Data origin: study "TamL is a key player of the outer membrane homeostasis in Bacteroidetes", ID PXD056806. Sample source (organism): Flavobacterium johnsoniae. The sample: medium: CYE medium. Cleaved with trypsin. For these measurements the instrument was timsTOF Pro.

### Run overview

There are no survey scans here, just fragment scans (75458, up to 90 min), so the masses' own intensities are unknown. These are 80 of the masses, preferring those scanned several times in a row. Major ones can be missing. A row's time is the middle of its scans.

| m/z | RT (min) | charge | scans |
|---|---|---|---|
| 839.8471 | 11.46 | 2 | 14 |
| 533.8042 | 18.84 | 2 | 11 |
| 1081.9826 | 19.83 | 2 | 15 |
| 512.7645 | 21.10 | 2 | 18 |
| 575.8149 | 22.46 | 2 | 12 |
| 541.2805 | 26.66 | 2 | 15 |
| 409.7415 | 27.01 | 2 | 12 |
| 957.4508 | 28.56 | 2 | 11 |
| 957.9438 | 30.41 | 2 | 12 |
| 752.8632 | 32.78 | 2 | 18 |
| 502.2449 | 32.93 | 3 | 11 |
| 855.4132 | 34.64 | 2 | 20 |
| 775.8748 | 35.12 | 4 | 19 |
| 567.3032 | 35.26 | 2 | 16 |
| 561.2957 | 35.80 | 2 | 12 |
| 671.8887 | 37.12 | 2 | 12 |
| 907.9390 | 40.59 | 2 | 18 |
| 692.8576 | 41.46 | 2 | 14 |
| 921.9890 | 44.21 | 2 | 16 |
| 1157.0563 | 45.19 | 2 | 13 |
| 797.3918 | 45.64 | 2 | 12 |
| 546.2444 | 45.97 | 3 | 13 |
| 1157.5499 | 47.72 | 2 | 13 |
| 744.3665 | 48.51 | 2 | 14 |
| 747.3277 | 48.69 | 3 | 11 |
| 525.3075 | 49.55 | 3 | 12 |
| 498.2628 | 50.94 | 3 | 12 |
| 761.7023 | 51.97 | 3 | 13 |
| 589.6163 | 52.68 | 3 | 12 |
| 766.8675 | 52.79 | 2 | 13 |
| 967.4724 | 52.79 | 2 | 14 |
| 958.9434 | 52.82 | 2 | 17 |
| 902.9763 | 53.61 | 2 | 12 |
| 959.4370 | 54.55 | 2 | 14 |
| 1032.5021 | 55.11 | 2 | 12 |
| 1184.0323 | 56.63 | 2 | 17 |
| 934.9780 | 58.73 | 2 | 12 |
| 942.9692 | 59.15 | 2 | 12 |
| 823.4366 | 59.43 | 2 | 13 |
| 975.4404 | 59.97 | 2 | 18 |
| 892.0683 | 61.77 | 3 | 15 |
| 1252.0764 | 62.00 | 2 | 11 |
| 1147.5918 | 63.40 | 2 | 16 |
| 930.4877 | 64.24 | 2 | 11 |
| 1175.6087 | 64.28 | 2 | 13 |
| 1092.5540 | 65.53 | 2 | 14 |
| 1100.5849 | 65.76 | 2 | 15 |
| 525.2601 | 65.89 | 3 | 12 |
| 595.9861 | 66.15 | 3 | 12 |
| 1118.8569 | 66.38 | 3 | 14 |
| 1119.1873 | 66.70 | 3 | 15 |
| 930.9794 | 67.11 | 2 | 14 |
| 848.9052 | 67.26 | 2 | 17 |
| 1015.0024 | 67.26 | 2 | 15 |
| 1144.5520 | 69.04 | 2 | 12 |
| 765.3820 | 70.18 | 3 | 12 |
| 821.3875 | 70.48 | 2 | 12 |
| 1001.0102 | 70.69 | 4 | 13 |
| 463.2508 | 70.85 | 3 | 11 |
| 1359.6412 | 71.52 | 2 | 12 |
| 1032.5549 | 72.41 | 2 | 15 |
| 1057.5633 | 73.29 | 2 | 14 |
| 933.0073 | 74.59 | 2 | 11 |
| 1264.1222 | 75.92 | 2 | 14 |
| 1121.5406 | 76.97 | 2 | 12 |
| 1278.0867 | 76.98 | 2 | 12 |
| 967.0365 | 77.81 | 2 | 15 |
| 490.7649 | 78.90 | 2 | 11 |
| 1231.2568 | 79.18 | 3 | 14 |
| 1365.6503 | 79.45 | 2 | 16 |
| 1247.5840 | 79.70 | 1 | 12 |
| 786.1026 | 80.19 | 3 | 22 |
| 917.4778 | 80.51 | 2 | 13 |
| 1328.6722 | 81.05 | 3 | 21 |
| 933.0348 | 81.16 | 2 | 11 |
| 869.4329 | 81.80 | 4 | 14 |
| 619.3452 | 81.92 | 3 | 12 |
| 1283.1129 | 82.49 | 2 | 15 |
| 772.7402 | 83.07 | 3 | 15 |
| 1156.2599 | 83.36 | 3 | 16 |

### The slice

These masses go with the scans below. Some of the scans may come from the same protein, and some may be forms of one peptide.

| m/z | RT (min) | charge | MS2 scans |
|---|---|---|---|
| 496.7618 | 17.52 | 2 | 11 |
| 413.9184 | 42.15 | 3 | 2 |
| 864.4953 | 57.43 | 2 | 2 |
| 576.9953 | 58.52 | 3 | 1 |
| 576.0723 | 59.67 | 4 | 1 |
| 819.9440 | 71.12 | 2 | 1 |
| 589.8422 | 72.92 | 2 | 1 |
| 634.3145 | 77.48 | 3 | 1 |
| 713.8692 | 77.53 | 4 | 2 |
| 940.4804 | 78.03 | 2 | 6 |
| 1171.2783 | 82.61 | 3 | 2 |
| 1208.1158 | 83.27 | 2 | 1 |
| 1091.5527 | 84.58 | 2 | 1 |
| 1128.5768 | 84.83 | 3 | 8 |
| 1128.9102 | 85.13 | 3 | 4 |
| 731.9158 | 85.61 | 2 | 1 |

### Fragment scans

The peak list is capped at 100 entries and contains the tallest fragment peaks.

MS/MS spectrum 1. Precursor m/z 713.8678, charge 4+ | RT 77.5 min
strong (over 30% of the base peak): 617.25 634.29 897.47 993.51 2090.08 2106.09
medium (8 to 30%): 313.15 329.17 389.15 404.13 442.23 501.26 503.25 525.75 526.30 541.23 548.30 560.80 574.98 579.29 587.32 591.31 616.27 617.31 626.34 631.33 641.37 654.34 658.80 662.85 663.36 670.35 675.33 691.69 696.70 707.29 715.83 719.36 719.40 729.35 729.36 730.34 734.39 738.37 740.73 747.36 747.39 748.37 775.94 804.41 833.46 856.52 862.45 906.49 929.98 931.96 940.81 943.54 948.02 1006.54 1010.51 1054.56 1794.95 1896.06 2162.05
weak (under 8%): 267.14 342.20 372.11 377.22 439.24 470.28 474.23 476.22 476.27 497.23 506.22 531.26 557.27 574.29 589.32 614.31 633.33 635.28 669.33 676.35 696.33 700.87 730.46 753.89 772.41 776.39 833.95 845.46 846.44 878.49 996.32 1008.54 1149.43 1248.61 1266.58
Top candidate: QYNLDLPNTAGDILFGKFGIEAGKDR
Estimated confidence: 0.99
Other contenders: none in contention
Fragment ions: [(313.15, "internal-PNT"), (329.17, "y6-H2O++"), (342.20, "internal-LDL"), (389.15, "b3-NH3"), (442.23, "y12+++"), (560.80, "y10++"), (574.98, "y16+++"), (589.32, "y11++"), (616.27, "b5-H2O"), (617.25, "b5-NH3"), (634.29, "b5"), (654.34, "y12-NH3++"), (662.85, "y12++"), (670.35, "y19+++"), (675.33, "y6"), (719.40, "y13++"), (729.36, "b6-H2O"), (730.34, "b6-NH3"), (747.36, "b6"), (775.94, "y14++"), (833.46, "y15++"), (845.46, "y8"), (897.47, "y17++"), (948.02, "y18++"), (2106.09, "y20")]

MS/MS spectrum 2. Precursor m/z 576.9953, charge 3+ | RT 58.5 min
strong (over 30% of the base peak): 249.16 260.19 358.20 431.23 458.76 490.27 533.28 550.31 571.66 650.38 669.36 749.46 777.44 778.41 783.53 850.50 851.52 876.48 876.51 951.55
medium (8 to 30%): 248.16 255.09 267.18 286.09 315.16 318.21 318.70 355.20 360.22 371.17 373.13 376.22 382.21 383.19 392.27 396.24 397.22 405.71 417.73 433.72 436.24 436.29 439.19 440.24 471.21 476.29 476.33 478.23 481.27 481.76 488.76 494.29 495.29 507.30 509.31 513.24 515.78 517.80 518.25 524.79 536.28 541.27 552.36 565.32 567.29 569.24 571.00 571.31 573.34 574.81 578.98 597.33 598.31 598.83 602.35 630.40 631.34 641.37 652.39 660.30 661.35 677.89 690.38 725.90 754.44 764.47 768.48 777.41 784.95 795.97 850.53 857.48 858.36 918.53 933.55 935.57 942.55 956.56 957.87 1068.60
Top candidate: HKNLGLNTTVNYILK isolated at M+1
Estimated confidence: 0.75
Other contenders: HKNLGLN(+0.98)TTVNYILK, probability 0.15
Deamidation and a 13C precursor both add about 1 Da.
Fragment ions under the best match: [(260.19, "y2"), (431.23, "b8-NH3++"), (476.29, "y8++"), (478.23, "internal-TVNY"), (481.27, "b9-H2O++"), (481.76, "b9-NH3++"), (490.27, "b9++"), (524.79, "y9-NH3++"), (533.28, "b5-NH3"), (550.31, "b5"), (571.00, "p-NH3+++"), (650.38, "y5"), (669.36, "b12-H2O++"), (725.90, "b13-H2O++"), (749.46, "y6"), (777.44, "b7"), (795.97, "y14++"), (850.50, "y7"), (933.55, "y8-H2O"), (951.55, "y8")]

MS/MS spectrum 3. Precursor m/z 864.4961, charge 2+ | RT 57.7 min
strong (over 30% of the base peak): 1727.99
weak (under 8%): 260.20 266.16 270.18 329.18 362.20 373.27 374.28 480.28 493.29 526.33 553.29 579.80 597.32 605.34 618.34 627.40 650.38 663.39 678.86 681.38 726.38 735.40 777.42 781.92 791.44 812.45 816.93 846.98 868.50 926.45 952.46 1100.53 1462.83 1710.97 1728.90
Top candidate: HKNLGLNTTVNYILK
Estimated confidence: 0.90
Other contenders: none in contention
Fragment ions: [(260.20, "y2"), (266.16, "b2"), (362.20, "b3-H2O"), (373.27, "y3"), (493.29, "b4"), (650.38, "y5"), (663.39, "b6"), (726.38, "b13-NH3++"), (791.44, "b14++"), (1462.83, "y13"), (1727.99, "p")]

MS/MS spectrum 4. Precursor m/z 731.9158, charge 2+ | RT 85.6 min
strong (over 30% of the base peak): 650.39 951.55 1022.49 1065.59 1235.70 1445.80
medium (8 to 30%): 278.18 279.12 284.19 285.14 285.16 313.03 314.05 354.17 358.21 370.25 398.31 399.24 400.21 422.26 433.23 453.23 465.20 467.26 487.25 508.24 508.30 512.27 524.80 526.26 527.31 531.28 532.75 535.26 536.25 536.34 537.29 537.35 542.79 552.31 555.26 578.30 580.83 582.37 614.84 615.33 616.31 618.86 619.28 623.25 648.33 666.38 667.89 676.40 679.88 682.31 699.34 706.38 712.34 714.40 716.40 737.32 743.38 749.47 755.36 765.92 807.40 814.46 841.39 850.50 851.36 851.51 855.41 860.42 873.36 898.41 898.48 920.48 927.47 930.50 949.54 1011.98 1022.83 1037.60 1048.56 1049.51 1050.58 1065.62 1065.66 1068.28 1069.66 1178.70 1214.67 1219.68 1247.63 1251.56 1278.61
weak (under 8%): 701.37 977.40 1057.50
Top candidate: NLGLNTTVNYILK
Estimated confidence: 0.99
Other contenders: none in contention
Fragment ions: [(285.16, "b3"), (512.27, "b5"), (524.80, "y9-NH3++"), (536.34, "y4"), (580.83, "y10-H2O++"), (650.39, "y5"), (666.38, "y12-NH3++"), (749.47, "y6"), (850.50, "y7"), (927.47, "b9"), (951.55, "y8"), (1048.56, "y9-NH3"), (1065.59, "y9"), (1235.70, "y11")]

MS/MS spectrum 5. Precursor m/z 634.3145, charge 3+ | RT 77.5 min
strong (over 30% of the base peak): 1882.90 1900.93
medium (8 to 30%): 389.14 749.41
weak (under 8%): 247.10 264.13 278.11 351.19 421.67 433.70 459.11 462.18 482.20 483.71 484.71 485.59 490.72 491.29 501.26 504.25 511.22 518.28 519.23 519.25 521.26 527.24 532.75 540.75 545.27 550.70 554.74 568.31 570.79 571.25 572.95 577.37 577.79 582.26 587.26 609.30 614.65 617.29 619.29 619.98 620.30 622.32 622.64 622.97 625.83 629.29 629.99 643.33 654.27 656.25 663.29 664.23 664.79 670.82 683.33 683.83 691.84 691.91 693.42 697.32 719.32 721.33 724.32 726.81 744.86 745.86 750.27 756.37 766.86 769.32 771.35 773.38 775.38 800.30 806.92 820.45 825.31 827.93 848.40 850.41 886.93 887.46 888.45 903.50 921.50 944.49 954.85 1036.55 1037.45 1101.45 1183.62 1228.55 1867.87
Top candidate: QYNLDLPNTAGDILFGK plus a sodium ion in place of a proton (+21.982 Da), site not determined
Estimated confidence: 0.40
Other contenders: something unlisted, probability 0.60
Fragment ions: [(264.13, "a2"), (351.19, "y3"), (389.14, "b3-NH3"), (518.28, "y10++"), (519.25, "b4"), (577.37, "y5"), (656.25, "b5"), (683.33, "y13-NH3++"), (683.83, "y13-NH3++ iso1"), (691.84, "y13++"), (749.41, "y7"), (820.45, "y8"), (848.40, "b7-H2O"), (886.93, "y16++"), (903.50, "y9-H2O"), (921.50, "y9"), (1900.93, "p")]

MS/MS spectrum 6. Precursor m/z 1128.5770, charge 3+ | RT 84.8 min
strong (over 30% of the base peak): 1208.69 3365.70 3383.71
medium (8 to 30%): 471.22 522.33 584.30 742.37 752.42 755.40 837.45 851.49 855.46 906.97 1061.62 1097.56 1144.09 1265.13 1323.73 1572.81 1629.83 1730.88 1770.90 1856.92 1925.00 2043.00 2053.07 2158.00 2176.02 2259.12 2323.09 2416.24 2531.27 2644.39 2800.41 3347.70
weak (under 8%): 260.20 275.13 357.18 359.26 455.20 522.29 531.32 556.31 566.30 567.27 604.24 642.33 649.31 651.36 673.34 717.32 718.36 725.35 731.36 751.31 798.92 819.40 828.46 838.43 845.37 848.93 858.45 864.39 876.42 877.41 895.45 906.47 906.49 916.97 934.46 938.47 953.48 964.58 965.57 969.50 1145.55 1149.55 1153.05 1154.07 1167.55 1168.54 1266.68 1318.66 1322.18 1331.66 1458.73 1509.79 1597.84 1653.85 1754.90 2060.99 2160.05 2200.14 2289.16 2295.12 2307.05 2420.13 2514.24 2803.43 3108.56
Top candidate: EINNLGTINQSFQLGTGSWDFPLVTEYVIK
Estimated confidence: 0.99
Other contenders: none in contention
Fragment ions: [(260.20, "y2"), (357.18, "b3"), (359.26, "y3"), (471.22, "b4"), (522.33, "y4"), (531.32, "y9++"), (556.31, "a5"), (566.30, "b5-H2O"), (567.27, "b5-NH3"), (584.30, "b5"), (651.36, "y5"), (725.35, "b7-NH3"), (742.37, "b7"), (752.42, "y6"), (755.40, "y12++"), (798.92, "y13++"), (837.45, "b8-H2O"), (838.43, "b8-NH3"), (851.49, "y7"), (855.46, "b8"), (906.47, "y16++"), (906.97, "y16++ iso1"), (964.58, "y8"), (969.50, "b9"), (1061.62, "y9"), (1097.56, "b10"), (1144.09, "y20++"), (1167.55, "b11-NH3"), (1208.69, "y10"), (1265.13, "y22++"), (1323.73, "y11"), (1331.66, "b12"), (1509.79, "y12"), (1572.81, "b14"), (1629.83, "b15"), (1653.85, "y14"), (1730.88, "b16"), (1754.90, "y15"), (1770.90, "b17-NH3"), (1856.92, "b18-H2O"), (1925.00, "y17"), (2043.00, "b19-H2O"), (2053.07, "y18"), (2060.99, "b19"), (2158.00, "b20-H2O"), (2176.02, "b20"), (2200.14, "y19"), (2323.09, "b21"), (2420.13, "b22"), (2800.41, "y25"), (3383.71, "p")]

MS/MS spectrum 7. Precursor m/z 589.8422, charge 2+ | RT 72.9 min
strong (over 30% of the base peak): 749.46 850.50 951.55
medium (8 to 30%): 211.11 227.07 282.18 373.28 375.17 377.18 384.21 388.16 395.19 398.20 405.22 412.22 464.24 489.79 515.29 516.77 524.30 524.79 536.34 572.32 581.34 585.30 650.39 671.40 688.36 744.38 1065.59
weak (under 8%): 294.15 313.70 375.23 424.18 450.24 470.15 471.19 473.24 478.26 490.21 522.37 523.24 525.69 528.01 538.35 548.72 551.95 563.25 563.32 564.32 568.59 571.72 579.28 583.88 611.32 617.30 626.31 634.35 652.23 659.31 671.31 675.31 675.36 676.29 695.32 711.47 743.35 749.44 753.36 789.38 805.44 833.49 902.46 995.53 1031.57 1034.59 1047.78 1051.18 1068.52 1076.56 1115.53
Against scan 4, this peptide measures about 284.15 Da lighter. The peaks in common include that scan's y4, y5, y6, y7, y8 and y9.
Top candidate: LNTTVNYILK
Estimated confidence: 0.99
Other contenders: none in contention
Fragment ions: [(211.11, "b2-NH3"), (373.28, "y3"), (375.23, "y6++"), (377.18, "internal-VNY"), (412.22, "b4-H2O"), (524.30, "y9-H2O++"), (524.79, "y9-NH3++"), (536.34, "y4"), (581.34, "p-NH3++"), (626.31, "b6-NH3"), (650.39, "y5"), (749.46, "y6"), (789.38, "b7-NH3"), (833.49, "y7-NH3"), (850.50, "y7"), (902.46, "b8-NH3"), (951.55, "y8"), (1065.59, "y9")]

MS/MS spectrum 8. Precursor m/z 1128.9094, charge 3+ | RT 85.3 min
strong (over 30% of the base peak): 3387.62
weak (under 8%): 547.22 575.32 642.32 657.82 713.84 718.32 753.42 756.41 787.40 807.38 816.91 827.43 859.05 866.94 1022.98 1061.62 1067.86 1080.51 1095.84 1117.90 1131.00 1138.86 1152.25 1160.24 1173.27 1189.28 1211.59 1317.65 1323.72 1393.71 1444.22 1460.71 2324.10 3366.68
Top candidate: EIN(+0.98)NLGTINQSFQLGTGSWDFPLVTEYVIK
Estimated confidence: 0.25
Other contenders: EINN(+0.98)LGTINQSFQLGTGSWDFPLVTEYVIK, probability 0.25; something unlisted, probability 0.50
Too few site-determining ions to place the modification firmly.
Fragment ions under the best match: [(642.32, "b6"), (827.43, "y14++"), (1061.62, "y9"), (1323.72, "y11"), (1460.71, "b13"), (2324.10, "b21")]

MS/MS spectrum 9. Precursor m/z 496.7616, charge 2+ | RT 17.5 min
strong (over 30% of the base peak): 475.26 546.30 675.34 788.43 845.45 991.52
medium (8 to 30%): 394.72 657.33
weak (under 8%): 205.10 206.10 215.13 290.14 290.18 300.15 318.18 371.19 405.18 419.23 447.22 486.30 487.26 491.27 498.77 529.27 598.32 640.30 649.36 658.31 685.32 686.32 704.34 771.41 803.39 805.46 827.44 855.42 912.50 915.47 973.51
Top candidate: FGIEAGKDR
Estimated confidence: 0.99
Other contenders: none in contention
Fragment ions: [(205.10, "b2"), (290.14, "y2"), (290.18, "a3"), (318.18, "b3"), (371.19, "internal-GIEA"), (394.72, "y7++"), (419.23, "a4"), (447.22, "b4"), (475.26, "y4"), (529.27, "y5-NH3"), (546.30, "y5"), (657.33, "y6-H2O"), (658.31, "y6-NH3"), (675.34, "y6"), (788.43, "y7"), (827.44, "y8-H2O"), (845.45, "y8")]
Probable second peptide in the scan: ADRYPTLR [z=2] - y4 486.30, y5 649.36, b6 704.34, y6 805.46

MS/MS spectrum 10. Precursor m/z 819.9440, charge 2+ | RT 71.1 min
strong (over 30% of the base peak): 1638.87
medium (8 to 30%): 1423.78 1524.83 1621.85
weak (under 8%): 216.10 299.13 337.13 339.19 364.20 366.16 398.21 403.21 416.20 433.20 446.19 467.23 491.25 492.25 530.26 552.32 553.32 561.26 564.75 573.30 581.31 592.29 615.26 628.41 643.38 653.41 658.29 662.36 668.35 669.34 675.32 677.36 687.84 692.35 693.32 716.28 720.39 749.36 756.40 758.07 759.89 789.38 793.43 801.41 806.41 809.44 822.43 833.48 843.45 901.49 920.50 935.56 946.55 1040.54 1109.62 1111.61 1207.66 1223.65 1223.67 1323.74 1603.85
Top candidate: NTTVNYILKTENTK
Estimated confidence: 0.99
Other contenders: none in contention
Fragment ions: [(216.10, "b2"), (299.13, "b3-H2O"), (398.21, "b4-H2O"), (446.19, "internal-TENT"), (491.25, "y4"), (530.26, "b5"), (592.29, "y5"), (687.84, "b12-NH3++"), (693.32, "b6"), (720.39, "y6"), (789.38, "b7-NH3"), (806.41, "b7"), (833.48, "y7"), (946.55, "y8"), (1109.62, "y9"), (1223.67, "y10"), (1423.78, "y12"), (1524.83, "y13"), (1638.87, "p")]

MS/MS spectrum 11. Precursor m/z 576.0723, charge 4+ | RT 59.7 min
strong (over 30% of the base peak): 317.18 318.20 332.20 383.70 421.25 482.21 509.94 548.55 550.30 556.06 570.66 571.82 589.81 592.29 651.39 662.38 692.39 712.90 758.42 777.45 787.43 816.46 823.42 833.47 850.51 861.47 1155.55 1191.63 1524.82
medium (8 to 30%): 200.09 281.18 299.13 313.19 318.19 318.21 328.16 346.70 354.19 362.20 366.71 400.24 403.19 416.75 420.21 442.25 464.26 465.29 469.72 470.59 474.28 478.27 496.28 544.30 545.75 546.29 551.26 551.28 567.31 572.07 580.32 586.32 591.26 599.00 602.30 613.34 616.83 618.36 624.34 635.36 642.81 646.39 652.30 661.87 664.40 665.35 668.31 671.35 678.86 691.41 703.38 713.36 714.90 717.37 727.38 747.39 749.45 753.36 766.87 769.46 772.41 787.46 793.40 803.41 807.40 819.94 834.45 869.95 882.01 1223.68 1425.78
Against scan 10, the neutral mass is about 662.39 Da heavier. Shared peaks include that scan's y5, y7, y10 and y13.
Top candidate: HKNLGLNTTVNYILKTENTK
Estimated confidence: 0.90
Other contenders: none in contention
Fragment ions: [(332.20, "b6++"), (362.20, "y3"), (550.30, "b5"), (570.66, "b15+++"), (571.82, "p-NH3++++"), (572.07, "p-NH3++++ iso1"), (592.29, "y5"), (661.87, "y11++"), (703.38, "y12-H2O++"), (777.45, "b7"), (816.46, "y7-NH3"), (819.94, "y14++"), (833.47, "y7"), (861.47, "b8-NH3"), (1223.68, "y10"), (1524.82, "y13")]

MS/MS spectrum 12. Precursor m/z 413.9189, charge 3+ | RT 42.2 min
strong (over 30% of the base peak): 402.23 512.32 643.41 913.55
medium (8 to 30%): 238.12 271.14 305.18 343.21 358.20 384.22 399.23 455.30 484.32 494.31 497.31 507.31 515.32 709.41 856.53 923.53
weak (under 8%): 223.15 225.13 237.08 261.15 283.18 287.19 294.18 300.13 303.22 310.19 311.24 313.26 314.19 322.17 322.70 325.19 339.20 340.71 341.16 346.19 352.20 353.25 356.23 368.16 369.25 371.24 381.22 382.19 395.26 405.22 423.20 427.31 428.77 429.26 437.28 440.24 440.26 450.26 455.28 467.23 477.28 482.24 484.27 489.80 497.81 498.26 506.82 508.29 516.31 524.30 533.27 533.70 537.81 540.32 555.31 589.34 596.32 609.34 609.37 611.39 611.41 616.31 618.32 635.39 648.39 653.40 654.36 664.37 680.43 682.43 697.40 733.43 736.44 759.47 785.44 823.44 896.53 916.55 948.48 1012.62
Top candidate: LNVGGGVKIPTGK
Estimated confidence: 0.90
Other contenders: VNIGGGVKIPTGK, probability 0.10
More than one peptide fits the precursor and some of the fragments.
Fragment ions under the best match: [(271.14, "internal-NVG"), (305.18, "y3"), (384.22, "b4"), (402.23, "y4"), (428.77, "y9++"), (497.31, "y5-H2O"), (497.81, "y11-H2O++"), (498.26, "b6"), (506.82, "y11++"), (515.32, "y5"), (555.31, "y12-NH3++"), (643.41, "y6"), (856.53, "y9"), (896.53, "y10-NH3"), (913.55, "y10"), (1012.62, "y11")]

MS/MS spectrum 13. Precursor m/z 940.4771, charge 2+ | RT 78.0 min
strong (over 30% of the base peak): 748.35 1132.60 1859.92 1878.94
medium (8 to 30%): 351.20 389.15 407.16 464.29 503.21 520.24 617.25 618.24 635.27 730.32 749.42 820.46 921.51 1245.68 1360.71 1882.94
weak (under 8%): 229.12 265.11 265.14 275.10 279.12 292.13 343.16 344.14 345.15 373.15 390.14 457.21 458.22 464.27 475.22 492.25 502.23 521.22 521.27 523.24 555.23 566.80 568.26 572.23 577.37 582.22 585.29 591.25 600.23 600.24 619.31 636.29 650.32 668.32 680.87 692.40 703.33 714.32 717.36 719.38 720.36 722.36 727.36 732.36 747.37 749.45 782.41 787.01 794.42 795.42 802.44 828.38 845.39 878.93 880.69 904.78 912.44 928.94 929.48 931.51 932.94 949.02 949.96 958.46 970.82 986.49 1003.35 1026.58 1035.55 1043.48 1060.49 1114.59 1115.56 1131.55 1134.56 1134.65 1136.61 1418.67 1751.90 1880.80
Top candidate: QYN(+0.98)LDLPNTAGDILFGK
Estimated confidence: 0.95
Other contenders: none in contention
Fragment ions: [(229.12, "internal-N(+0.98)L"), (292.13, "b2"), (351.20, "y3"), (389.15, "b3-H2O"), (407.16, "b3"), (464.29, "y4"), (492.25, "a4"), (502.23, "b4-H2O"), (503.21, "b4-NH3"), (520.24, "b4"), (566.80, "y11++"), (577.37, "y5"), (617.25, "b5-H2O"), (618.24, "b5-NH3"), (635.27, "b5"), (680.87, "y13++"), (692.40, "y6"), (720.36, "a6"), (748.35, "b6"), (749.42, "y7"), (802.44, "y8-H2O"), (820.46, "y8"), (828.38, "b7-NH3"), (845.39, "b7"), (921.51, "y9"), (1035.55, "y10"), (1043.48, "b9-NH3"), (1060.49, "b9"), (1114.59, "y11-H2O"), (1115.56, "y11-NH3"), (1132.60, "y11"), (1245.68, "y12"), (1360.71, "y13"), (1751.90, "y16")]

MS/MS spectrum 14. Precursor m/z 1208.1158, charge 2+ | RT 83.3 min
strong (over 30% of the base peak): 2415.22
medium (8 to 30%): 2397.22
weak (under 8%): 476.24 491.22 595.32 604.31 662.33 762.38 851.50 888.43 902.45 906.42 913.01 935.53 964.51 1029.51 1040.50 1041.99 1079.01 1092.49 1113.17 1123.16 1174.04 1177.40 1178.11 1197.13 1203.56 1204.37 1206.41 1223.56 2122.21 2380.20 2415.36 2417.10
Compared with scan 6, the neutral mass is about 968.49 Da lighter. The peaks in common include scan 6's y7. Shifted by that mass: scan 6's b14 to 604.31 (b5 here), b16 to 762.38 (b7 here).
Top candidate: QSFQLGTGSWDFPLVTEYVIK
Estimated confidence: 0.90
Other contenders: none in contention
Fragment ions: [(491.22, "b4"), (604.31, "b5"), (762.38, "b7"), (851.50, "y7"), (888.43, "b9-H2O"), (906.42, "b9"), (2415.22, "p")]

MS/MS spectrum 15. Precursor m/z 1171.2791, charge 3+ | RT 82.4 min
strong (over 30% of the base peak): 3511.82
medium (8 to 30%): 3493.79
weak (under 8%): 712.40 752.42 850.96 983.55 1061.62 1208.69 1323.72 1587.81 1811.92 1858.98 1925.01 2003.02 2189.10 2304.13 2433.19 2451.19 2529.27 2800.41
Against scan 6, the neutral mass is about 128.11 Da heavier. The peaks in common include that scan's y6, y9, y10, y11, y17 and y25. Moved by the same mass: scan 6's b5 to 712.40 (b6 here), b8 to 983.55 (b9 here), b16 to 1858.98 (b17 here), b19 to 2189.10 (b20 here), b20 to 2304.13 (b21 here).
Top candidate: KEINNLGTINQSFQLGTGSWDFPLVTEYVIK
Estimated confidence: 0.90
Other contenders: none in contention
Fragment ions: [(712.40, "b6"), (752.42, "y6"), (850.96, "b15++"), (983.55, "b9"), (1061.62, "y9"), (1208.69, "y10"), (1323.72, "y11"), (1587.81, "b14"), (1811.92, "y16"), (1858.98, "b17"), (1925.01, "y17"), (2003.02, "b19"), (2189.10, "b20"), (2304.13, "b21"), (2433.19, "b22-H2O"), (2451.19, "b22"), (2529.27, "y22"), (2800.41, "y25"), (3511.82, "p")]

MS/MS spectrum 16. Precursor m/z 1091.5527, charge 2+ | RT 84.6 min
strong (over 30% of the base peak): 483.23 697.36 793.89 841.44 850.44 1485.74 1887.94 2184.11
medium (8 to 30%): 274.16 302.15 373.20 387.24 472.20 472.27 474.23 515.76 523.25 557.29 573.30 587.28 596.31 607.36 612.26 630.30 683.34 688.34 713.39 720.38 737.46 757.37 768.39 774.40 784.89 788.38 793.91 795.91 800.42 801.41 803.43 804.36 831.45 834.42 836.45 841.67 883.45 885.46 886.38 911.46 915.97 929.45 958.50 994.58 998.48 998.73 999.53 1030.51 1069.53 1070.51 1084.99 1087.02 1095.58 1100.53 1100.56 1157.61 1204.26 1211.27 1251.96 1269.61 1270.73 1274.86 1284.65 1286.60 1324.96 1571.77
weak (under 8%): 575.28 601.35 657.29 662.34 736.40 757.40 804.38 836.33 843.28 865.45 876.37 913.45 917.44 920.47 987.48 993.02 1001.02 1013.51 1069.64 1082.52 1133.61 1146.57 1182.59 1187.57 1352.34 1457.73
Top candidate: ELTAGTQSIEGLGDITIMGLY
Estimated confidence: 0.90
Other contenders: none in contention
Fragment ions: [(302.15, "internal-IMG"), (483.23, "y4"), (697.36, "y6"), (788.38, "b8"), (883.45, "b9-H2O"), (1030.51, "b10"), (1095.58, "y10"), (1485.74, "b15"), (1887.94, "b19")]

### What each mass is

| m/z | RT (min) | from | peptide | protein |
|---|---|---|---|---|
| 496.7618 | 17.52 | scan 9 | FGIEAGKDR | Transporter (A0A1M5JLB0) |
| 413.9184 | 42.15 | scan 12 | LNVGGGVKIPTGK | Transporter (A0A1M5JLB0) |
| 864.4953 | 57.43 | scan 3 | HKNLGLNTTVNYILK | Transporter (A0A1M5JLB0) |
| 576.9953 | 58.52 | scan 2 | HKNLGLNTTVNYILK isolated at M+1 (uncertain) | Transporter (A0A1M5JLB0) |
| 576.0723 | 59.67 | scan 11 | HKNLGLNTTVNYILKTENTK | Transporter (A0A1M5JLB0) |
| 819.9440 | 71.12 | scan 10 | NTTVNYILKTENTK | Transporter (A0A1M5JLB0) |
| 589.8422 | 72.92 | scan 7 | LNTTVNYILK | Transporter (A0A1M5JLB0) |
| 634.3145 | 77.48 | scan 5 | QYNLDLPNTAGDILFGK + a sodium ion in place of a proton (+21.982 Da) (site open) (only a guess) | Transporter (A0A1M5JLB0), if the peptide is right |
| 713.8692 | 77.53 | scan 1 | QYNLDLPNTAGDILFGKFGIEAGKDR | Transporter (A0A1M5JLB0) |
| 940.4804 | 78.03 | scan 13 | QYN(+0.98)LDLPNTAGDILFGK | Transporter (A0A1M5JLB0) |
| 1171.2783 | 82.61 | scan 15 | KEINNLGTINQSFQLGTGSWDFPLVTEYVIK | Transporter (A0A1M5JLB0) |
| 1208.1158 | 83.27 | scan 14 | QSFQLGTGSWDFPLVTEYVIK | Transporter (A0A1M5JLB0) |
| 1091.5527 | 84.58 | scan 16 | ELTAGTQSIEGLGDITIMGLY | Transporter (A0A1M5JLB0) |
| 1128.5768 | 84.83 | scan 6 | EINNLGTINQSFQLGTGSWDFPLVTEYVIK | Transporter (A0A1M5JLB0) |
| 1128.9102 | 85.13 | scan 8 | EIN(+0.98)NLGTINQSFQLGTGSWDFPLVTEYVIK (only a guess) | Transporter (A0A1M5JLB0), if the peptide is right |
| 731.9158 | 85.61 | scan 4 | NLGLNTTVNYILK | Transporter (A0A1M5JLB0) |

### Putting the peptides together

- Scans 1, 2, 3, 4, 6, 7, 9, 10, 11, 12, 13, 14, 15 and 16: 13 peptides of Transporter (SAMN05444388_102590, A0A1M5JLB0). These scans cover residues 119-139, 155-167, 169-219 and 260-285 of its 319 residues. Scans 5 and 8 may belong here too.